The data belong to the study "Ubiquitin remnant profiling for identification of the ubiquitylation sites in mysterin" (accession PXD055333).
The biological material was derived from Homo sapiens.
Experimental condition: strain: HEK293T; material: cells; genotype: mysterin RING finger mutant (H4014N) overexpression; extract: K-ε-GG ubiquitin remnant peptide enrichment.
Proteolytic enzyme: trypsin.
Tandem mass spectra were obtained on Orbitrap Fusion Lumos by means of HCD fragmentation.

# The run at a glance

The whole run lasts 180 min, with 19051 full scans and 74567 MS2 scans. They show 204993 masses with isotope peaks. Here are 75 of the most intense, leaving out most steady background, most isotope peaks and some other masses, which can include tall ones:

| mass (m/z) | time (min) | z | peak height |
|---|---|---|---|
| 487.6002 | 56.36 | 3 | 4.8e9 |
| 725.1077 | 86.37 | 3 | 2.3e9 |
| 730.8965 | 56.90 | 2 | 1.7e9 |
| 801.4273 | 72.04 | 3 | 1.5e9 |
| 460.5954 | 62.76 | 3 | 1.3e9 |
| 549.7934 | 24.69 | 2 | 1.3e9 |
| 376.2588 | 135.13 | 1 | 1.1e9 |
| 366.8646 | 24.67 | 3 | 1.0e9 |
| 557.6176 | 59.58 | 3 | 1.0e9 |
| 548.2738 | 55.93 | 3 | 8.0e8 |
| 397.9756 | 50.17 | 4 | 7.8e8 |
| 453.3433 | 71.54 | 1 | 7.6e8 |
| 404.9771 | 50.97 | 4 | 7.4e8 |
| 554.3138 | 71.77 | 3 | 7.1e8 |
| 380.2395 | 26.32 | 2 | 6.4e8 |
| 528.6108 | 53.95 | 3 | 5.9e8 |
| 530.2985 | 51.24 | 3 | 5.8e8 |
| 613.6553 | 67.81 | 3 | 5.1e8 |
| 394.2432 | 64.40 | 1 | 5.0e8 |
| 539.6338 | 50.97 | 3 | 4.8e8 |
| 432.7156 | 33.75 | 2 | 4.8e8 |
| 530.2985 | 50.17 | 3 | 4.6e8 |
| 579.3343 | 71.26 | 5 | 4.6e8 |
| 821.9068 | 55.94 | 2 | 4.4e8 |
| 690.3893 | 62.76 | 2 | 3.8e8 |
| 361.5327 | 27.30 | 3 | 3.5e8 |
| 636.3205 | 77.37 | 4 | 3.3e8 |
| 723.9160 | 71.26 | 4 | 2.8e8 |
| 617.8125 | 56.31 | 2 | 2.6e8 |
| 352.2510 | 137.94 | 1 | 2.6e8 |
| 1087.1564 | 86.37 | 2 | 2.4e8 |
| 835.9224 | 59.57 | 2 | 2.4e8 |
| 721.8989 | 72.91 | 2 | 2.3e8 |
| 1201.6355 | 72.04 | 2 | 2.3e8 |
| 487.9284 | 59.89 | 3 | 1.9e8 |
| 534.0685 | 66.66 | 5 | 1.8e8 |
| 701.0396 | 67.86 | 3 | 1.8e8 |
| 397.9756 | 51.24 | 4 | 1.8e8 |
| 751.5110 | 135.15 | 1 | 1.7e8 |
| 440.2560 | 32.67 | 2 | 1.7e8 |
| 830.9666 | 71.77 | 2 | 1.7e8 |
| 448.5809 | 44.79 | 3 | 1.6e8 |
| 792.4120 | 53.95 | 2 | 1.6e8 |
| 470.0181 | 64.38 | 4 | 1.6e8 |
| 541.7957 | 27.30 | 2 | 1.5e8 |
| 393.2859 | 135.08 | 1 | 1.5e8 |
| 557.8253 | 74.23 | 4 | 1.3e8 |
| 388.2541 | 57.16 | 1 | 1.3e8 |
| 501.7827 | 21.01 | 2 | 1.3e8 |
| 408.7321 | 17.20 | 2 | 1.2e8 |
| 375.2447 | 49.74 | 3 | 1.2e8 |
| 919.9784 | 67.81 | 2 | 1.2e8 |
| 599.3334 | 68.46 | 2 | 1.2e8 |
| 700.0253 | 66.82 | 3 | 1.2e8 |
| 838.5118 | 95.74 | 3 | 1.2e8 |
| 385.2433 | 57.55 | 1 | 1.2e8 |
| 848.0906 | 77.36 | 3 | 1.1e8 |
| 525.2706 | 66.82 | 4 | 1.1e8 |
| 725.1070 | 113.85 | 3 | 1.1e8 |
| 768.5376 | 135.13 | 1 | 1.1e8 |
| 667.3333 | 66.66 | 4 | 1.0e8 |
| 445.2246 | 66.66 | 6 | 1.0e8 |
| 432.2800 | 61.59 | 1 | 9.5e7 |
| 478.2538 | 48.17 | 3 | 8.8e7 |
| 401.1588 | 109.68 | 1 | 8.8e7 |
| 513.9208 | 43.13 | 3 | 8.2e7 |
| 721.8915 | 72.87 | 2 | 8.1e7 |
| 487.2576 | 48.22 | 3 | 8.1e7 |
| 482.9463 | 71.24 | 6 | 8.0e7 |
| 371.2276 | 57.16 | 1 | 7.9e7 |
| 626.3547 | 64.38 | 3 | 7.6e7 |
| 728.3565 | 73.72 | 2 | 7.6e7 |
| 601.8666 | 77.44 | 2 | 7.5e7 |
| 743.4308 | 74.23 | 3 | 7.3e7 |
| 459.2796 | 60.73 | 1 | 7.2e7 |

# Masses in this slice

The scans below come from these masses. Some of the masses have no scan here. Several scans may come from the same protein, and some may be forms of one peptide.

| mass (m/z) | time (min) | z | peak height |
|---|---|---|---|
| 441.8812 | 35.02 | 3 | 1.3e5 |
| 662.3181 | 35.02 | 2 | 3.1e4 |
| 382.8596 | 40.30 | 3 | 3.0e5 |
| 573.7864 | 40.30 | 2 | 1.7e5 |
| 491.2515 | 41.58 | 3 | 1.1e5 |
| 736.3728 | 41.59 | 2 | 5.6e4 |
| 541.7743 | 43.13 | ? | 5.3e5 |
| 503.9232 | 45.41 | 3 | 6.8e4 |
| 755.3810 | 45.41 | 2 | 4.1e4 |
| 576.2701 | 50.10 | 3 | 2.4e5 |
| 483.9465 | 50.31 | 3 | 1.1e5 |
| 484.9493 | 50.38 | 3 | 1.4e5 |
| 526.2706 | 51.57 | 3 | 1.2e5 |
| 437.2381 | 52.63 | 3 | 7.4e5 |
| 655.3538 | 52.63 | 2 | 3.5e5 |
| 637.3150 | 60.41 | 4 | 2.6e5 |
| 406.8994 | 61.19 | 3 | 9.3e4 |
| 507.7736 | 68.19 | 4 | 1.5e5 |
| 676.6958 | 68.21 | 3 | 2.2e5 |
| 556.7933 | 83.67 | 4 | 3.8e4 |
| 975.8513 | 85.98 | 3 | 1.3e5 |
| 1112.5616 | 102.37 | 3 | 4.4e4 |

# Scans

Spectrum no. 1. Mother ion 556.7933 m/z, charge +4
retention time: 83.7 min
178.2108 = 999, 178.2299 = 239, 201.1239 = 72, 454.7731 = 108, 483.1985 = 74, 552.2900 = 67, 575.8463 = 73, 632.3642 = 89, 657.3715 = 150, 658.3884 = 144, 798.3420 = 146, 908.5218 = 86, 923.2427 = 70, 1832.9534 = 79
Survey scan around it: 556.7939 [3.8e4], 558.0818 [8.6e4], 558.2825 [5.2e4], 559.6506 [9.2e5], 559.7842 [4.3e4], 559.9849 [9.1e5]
Peak annotations: none
Proposed peptide: no peptide assigned

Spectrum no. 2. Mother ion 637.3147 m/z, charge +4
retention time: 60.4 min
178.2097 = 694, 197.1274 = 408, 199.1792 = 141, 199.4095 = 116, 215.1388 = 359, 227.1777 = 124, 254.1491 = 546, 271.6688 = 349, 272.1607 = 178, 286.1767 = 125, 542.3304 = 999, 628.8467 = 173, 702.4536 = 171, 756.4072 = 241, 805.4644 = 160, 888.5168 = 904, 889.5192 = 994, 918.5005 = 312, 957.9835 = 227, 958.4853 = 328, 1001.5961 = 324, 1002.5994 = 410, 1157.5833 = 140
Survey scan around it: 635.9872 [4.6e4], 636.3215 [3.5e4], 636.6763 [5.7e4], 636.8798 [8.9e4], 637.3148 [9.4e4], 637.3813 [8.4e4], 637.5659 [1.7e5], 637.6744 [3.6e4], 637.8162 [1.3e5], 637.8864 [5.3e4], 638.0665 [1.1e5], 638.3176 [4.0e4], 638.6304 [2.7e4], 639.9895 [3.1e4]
Peak annotations:
y5+ 542.3304
a2+ 215.1388
y5++ 271.6688
y15++ 13C 958.4853
y15++ 957.9835
Proposed peptide: EISSSQWEK[GG]LQKDDTDPGQLK
Confidence: toss-up
Alternatives: EISSSQWEKLQK[GG]DDTDPGQLK, long shot
The site of the modification is ambiguous.
From: Origin recognition complex subunit 5 (ORC5, O43913), if the peptide is right

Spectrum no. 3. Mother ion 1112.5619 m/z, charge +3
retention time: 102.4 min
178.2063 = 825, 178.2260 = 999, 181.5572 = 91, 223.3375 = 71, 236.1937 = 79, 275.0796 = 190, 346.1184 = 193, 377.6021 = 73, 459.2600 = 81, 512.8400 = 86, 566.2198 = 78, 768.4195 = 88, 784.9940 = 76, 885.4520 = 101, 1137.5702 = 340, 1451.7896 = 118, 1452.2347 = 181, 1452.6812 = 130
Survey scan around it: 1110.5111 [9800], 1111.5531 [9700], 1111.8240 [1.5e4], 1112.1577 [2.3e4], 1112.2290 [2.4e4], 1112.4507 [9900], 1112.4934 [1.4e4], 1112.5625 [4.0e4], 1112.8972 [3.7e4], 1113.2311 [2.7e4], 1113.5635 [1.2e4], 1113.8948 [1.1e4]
Peak annotations:
y9+ 1137.5702
b3+ 346.1184
b2+ 275.0796
y25++ 1451.7896
Proposed peptide: NC[Carbamidomethyl]ASPSAASQLILPDSMK[GG]VLPVYMNC[Carbamidomethyl]LLK selected as M+1
Confidence: toss-up
From: Protein transport protein Sec24D (SEC24D, O94855), if the peptide is right

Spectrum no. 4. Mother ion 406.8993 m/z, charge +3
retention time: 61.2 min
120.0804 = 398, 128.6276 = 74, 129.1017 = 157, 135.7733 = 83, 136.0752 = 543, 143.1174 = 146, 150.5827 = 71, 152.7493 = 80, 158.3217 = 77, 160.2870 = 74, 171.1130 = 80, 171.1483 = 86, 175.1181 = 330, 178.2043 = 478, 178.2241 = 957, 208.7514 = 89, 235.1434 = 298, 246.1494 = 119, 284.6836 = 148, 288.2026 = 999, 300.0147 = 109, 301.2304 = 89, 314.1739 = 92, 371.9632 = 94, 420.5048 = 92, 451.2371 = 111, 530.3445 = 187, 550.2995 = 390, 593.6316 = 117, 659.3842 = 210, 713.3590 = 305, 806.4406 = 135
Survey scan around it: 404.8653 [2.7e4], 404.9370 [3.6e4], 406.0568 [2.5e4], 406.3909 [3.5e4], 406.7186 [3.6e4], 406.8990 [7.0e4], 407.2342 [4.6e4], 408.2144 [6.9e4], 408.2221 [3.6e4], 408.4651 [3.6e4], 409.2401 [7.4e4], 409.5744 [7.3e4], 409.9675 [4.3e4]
Peak annotations:
y2+ 288.2026
Imm-F 120.0804
y1+ 175.1181
y4+ 659.3842
y3+ 530.3445
a2+ 143.1174
y5+ 806.4406
int. AEL 314.1739
b2+ 171.1130
Proposed peptide: VAELFEK[GG]LR
Confidence: near certain
From: Sorting nexin-5 (SNX5, Q9Y5X3)

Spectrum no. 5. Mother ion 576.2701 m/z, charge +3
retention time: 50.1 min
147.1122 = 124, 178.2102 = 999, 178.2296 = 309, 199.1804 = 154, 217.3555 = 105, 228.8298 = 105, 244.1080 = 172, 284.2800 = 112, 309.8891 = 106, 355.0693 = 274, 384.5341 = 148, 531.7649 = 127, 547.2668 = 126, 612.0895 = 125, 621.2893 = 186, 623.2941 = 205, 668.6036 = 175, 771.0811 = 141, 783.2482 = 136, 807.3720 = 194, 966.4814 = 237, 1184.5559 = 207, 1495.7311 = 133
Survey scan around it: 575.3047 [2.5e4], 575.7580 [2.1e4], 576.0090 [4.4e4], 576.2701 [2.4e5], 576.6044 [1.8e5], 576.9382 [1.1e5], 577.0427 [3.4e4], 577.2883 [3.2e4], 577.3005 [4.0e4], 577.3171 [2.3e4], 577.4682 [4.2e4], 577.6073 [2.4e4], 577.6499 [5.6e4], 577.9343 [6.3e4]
Peak annotations:
y7+ 966.4814
y9+ 1184.5559
y5+ 623.2941
y10++ 621.2893
y1+ 147.1122
Proposed peptide: LGEGEGSMTK[GG]EEFAK
Confidence: very likely
From: Sorting nexin-5 (SNX5, Q9Y5X3)

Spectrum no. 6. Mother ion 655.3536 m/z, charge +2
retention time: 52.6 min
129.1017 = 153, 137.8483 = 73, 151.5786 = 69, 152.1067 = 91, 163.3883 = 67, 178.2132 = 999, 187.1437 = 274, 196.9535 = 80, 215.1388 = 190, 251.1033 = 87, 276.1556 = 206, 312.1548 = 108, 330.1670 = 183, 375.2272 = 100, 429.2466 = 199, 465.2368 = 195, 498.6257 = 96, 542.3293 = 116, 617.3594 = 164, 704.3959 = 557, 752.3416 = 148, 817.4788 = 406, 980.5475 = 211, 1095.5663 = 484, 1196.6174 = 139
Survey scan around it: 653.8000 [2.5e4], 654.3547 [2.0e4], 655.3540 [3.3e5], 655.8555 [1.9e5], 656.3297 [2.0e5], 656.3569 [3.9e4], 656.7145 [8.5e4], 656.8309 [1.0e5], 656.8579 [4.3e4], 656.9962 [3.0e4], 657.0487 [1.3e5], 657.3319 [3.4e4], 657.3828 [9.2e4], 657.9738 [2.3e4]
Peak annotations:
y5+ 704.3959
y8+ 1095.5663
y6+ 817.4788
a2+ 187.1437
y7+ 980.5475
y2+ 276.1556
int. SK[GG]V 429.2466
b2+ 215.1388
b3+ 330.1670
y4+ 617.3594
y9+ 1196.6174
int. ISK[GG]V 542.3293
b3-H2O+ 312.1548
y3+ 375.2272
Proposed peptide: LTDYISK[GG]VKE
Confidence: near certain
From: PRA1 family protein 3 (ARL6IP5, O75915)

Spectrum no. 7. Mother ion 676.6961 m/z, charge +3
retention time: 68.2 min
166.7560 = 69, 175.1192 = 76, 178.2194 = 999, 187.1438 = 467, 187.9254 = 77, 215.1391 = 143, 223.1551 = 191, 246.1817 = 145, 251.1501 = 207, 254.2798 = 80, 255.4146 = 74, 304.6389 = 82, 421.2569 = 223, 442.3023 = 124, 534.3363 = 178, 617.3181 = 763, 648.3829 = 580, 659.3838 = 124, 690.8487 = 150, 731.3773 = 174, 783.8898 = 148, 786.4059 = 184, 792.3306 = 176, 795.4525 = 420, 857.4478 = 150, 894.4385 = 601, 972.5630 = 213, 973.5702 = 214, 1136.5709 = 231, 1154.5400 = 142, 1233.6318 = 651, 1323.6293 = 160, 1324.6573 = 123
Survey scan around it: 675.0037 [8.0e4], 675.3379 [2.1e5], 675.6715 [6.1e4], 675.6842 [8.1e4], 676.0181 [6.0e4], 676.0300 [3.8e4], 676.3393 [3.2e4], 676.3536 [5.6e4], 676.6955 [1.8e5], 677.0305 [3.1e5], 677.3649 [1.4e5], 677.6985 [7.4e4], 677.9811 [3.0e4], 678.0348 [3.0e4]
Peak annotations:
y9++ 617.3181
y9+ 1233.6318
y7+ 894.4385
b6+ 648.3829
b7+ 795.4525
y8+ 1136.5709
b4+ 421.2569
b2+ 251.1501
a2+ 223.1551
b5+ 534.3363
int. PK[GG]YC[Carbamidomethyl]E 792.3306
y6+ 731.3773
y10++ 690.8487
y2+ 246.1817
y4+ 442.3023
Proposed peptide: HLAVLNFPK[GG]YC[Carbamidomethyl]EPVVK
Confidence: near certain
From: Origin recognition complex subunit 5 (ORC5, O43913)

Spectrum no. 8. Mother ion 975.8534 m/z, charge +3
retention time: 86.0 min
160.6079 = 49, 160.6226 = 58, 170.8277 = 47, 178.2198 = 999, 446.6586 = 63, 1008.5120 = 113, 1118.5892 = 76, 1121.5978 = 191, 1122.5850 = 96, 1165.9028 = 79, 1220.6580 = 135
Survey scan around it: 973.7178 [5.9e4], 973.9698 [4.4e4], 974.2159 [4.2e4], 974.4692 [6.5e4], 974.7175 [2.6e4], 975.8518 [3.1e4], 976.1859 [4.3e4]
Peak annotations:
y8+ 1121.5978
y9+ 1220.6580
y7+ 1008.5120
Proposed peptide: QVTTAENLKDQTVYIVLDK[GG]AEYLR selected as M+1
Confidence: toss-up
From: Origin recognition complex subunit 5 (ORC5, O43913), if the peptide is right

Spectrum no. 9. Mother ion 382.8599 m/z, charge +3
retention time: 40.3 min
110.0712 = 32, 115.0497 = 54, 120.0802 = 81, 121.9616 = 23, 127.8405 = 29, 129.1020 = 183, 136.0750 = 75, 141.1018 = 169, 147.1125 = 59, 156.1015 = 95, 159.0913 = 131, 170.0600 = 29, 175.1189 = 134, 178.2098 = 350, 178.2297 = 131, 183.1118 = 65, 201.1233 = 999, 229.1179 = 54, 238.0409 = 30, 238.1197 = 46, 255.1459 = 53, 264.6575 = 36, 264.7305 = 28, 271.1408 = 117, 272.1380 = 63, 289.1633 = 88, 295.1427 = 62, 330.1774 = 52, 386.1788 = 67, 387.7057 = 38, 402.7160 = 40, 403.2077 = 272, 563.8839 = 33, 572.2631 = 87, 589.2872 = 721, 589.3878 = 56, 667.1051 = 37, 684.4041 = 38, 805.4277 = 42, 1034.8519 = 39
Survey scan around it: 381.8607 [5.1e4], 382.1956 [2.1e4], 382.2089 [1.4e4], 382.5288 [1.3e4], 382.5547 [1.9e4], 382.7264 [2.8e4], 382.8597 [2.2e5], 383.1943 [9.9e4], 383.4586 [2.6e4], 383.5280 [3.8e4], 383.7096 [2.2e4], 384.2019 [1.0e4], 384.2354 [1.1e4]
Peak annotations:
a2+ 201.1233
y4+ 589.2872
y3+ 403.2077
y1+ 175.1189
Imm-W 159.0913
y2+ 289.1633
y4-NH3+ 572.2631
y3-NH3+ 386.1788
y2-NH3+ 272.1380
y4++ 295.1427
b2+ 229.1179
int. SK[GG] 330.1774
Proposed peptide: DISK[GG]WNNR
Confidence: near certain
From: PRA1 family protein 3 (ARL6IP5, O75915)

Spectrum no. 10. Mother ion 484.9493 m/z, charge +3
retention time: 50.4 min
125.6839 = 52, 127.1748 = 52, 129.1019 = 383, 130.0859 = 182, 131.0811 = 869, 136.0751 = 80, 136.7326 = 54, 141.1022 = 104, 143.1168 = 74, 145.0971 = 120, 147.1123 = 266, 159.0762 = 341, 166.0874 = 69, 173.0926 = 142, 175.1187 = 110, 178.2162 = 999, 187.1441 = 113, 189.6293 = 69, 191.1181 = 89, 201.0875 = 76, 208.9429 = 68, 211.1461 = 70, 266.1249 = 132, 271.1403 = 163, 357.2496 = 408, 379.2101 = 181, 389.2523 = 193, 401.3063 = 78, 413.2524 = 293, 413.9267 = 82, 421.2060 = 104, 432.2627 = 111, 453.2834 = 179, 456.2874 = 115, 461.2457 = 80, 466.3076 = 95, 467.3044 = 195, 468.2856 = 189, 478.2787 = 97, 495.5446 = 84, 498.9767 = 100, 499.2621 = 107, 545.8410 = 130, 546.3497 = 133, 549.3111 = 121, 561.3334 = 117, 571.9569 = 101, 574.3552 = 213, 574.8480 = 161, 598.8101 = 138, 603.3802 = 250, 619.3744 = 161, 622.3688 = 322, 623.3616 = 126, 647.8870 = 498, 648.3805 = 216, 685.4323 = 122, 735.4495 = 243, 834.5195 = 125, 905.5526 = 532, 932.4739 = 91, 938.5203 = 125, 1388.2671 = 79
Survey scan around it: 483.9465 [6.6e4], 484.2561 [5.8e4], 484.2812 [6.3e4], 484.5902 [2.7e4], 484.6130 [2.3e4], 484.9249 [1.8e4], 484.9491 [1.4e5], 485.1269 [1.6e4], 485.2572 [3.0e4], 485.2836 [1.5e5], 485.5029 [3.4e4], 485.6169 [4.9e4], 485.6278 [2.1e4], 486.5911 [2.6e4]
Peak annotations:
a2+ 131.0811
y8+ 905.5526
y10++ 647.8870
y3+ 357.2496
y1-H2O+ 129.1019
b2+ 159.0762
y5+ 622.3688
int. K[GG]AV 413.2524
y1+ 147.1123
y6+ 735.4495
y9++ 574.3552
y4-NH3+ 468.2856
y1-NH3+ 130.0859
int. LHQ 379.2101
y8++ 453.2834
y7+ 834.5195
y10+++ 432.2627
int. VLHQ 478.2787
Proposed peptide: SAFK[GG]AVLHQPLK
Confidence: near certain
From: Protein transport protein Sec24D (SEC24D, O94855)

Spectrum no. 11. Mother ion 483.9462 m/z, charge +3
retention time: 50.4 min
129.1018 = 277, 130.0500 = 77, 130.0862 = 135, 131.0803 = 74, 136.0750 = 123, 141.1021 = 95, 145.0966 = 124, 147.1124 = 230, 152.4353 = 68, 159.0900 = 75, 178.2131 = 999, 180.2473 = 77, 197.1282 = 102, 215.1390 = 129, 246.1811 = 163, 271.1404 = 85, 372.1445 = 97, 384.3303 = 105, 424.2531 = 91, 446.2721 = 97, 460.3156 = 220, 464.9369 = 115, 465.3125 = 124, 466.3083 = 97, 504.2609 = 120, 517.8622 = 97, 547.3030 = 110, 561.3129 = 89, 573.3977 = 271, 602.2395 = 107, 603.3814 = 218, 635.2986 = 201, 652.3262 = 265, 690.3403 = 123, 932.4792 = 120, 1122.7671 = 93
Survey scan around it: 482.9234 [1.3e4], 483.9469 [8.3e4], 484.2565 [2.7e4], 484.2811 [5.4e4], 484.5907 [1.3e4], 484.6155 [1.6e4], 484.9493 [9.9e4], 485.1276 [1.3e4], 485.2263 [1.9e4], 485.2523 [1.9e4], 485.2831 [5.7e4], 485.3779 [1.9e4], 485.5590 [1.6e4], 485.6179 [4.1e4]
Peak annotations:
y1-H2O+ 129.1018
y5+ 573.3977
y1+ 147.1124
y4+ 460.3156
b5+ 635.2986
y2+ 246.1811
y1-NH3+ 130.0862
Imm-Y 136.0750
b4+ 504.2609
Proposed peptide: RPYSMK[GG]LTIVK
Confidence: near certain
From: Protein transport protein Sec24D (SEC24D, O94855)

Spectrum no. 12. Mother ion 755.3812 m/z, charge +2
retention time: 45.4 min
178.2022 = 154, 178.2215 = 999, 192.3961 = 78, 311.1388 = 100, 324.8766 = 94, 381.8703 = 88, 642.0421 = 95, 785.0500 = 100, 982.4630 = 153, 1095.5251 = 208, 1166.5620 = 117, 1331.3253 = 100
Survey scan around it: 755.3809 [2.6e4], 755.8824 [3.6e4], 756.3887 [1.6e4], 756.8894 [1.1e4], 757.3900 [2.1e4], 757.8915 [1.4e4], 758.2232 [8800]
Peak annotations:
y9+ 1095.5251
y8+ 982.4630
y10+ 1166.5620
Proposed peptide: TK[GG]ALIDYENSNK
Confidence: very likely
From: Sorting nexin-5 (SNX5, Q9Y5X3)

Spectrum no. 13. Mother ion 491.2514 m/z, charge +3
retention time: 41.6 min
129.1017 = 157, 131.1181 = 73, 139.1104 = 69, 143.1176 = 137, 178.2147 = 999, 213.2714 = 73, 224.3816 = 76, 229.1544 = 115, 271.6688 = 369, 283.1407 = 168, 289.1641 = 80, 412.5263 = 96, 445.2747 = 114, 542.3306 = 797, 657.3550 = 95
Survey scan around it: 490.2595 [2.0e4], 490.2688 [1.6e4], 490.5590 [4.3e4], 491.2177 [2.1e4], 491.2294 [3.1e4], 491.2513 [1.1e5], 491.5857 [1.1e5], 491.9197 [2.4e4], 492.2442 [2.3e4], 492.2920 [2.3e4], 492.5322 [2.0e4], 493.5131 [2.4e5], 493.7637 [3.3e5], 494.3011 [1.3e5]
Peak annotations:
y5+ 542.3306
y5++ 271.6688
int. PGQ 283.1407
y1-H2O+ 129.1017
y4+ 445.2747
y6+ 657.3550
Proposed peptide: LQK[GG]DDTDPGQLK
Confidence: very likely
From: Origin recognition complex subunit 5 (ORC5, O43913)

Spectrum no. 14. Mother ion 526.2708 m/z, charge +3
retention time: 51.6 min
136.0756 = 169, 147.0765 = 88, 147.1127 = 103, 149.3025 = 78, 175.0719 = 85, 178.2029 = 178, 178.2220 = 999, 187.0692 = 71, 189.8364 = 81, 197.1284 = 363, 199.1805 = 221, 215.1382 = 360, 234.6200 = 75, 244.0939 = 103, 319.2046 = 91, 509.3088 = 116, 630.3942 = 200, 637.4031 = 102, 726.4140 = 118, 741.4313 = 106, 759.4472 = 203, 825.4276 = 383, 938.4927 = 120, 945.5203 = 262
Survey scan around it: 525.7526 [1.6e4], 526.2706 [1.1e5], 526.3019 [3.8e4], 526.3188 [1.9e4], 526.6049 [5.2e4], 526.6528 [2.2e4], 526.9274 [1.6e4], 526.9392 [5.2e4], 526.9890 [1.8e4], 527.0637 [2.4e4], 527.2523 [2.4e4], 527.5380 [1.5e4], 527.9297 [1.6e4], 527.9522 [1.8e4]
Peak annotations:
a2+ 215.1382
y6+ 945.5203
y5+ 759.4472
y4+ 630.3942
y5-H2O+ 741.4313
y1+ 147.1127
Proposed peptide: EISSSQWEK[GG]LQK
Confidence: very likely
From: Origin recognition complex subunit 5 (ORC5, O43913)

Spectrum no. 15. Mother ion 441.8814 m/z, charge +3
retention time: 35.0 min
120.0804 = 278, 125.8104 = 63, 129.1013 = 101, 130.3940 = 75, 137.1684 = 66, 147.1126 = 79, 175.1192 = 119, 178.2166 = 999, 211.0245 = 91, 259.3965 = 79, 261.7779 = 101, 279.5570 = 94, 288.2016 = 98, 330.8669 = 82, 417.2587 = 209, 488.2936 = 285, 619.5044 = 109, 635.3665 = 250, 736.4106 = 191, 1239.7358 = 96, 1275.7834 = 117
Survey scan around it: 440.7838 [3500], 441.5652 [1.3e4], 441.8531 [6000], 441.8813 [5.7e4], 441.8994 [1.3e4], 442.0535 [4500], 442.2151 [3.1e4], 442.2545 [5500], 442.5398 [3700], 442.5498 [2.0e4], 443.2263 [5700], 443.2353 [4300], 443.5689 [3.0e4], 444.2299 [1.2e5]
Peak annotations:
y3+ 488.2936
Imm-F 120.0804
y4+ 635.3665
y2+ 417.2587
y5+ 736.4106
y1+ 175.1192
Proposed peptide: QGGESETFAK[GG]R
Confidence: near certain
From: Mothers against decapentaplegic homolog 4 (SMAD4, Q13485)

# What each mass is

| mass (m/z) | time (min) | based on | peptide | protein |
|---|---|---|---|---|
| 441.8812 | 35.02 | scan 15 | QGGESETFAK[GG]R | SMAD4 |
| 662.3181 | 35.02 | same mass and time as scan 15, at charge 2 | QGGESETFAK[GG]R | SMAD4 |
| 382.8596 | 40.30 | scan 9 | DISK[GG]WNNR | ARL6IP5 |
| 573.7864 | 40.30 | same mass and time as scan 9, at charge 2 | DISK[GG]WNNR | ARL6IP5 |
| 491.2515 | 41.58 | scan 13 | LQK[GG]DDTDPGQLK | ORC5 |
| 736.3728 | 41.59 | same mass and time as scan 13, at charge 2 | LQK[GG]DDTDPGQLK | ORC5 |
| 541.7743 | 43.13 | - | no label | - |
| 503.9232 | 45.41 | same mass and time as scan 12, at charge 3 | TK[GG]ALIDYENSNK | SNX5 |
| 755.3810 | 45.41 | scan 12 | TK[GG]ALIDYENSNK | SNX5 |
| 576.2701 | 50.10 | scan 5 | LGEGEGSMTK[GG]EEFAK | SNX5 |
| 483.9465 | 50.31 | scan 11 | RPYSMK[GG]LTIVK | SEC24D |
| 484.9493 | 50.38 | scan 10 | SAFK[GG]AVLHQPLK | SEC24D |
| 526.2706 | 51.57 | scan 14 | EISSSQWEK[GG]LQK | ORC5 |
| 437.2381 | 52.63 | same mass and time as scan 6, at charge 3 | LTDYISK[GG]VKE | ARL6IP5 |
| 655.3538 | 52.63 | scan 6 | LTDYISK[GG]VKE | ARL6IP5 |
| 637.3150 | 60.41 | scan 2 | EISSSQWEK[GG]LQKDDTDPGQLK (only a guess) | ORC5, if the peptide is right |
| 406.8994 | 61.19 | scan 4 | VAELFEK[GG]LR | SNX5 |
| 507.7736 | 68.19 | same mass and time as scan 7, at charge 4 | HLAVLNFPK[GG]YC[Carbamidomethyl]EPVVK | ORC5 |
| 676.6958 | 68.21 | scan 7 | HLAVLNFPK[GG]YC[Carbamidomethyl]EPVVK | ORC5 |
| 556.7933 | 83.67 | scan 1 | no label | - |
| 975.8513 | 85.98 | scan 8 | QVTTAENLKDQTVYIVLDK[GG]AEYLR selected as M+1 (uncertain) | ORC5, if the peptide is right |
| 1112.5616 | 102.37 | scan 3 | NC[Carbamidomethyl]ASPSAASQLILPDSMK[GG]VLPVYMNC[Carbamidomethyl]LLK selected as M+1 (uncertain) | SEC24D, if the peptide is right |

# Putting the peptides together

- Scans 4, 5 and 12: 3 peptides of Sorting nexin-5 (SNX5, Q9Y5X3). These scans cover residues 109-123, 269-277 and 313-324 of its 404 residues.
- Scans 6 and 9: 2 peptides of PRA1 family protein 3 (ARL6IP5, O75915). These scans cover residues 28-35 and 179-188 of its 188 residues.
- Scans 7, 13 and 14: 3 peptides of Origin recognition complex subunit 5 (ORC5, O43913). These scans cover residues 227-242 and 272-292 of its 435 residues. Scans 2 and 8 may belong here too.
- Scans 10 and 11: 2 peptides of Protein transport protein Sec24D (SEC24D, O94855). These scans cover residues 792-803 and 981-991 of its 1032 residues. Scan 3 may belong here too.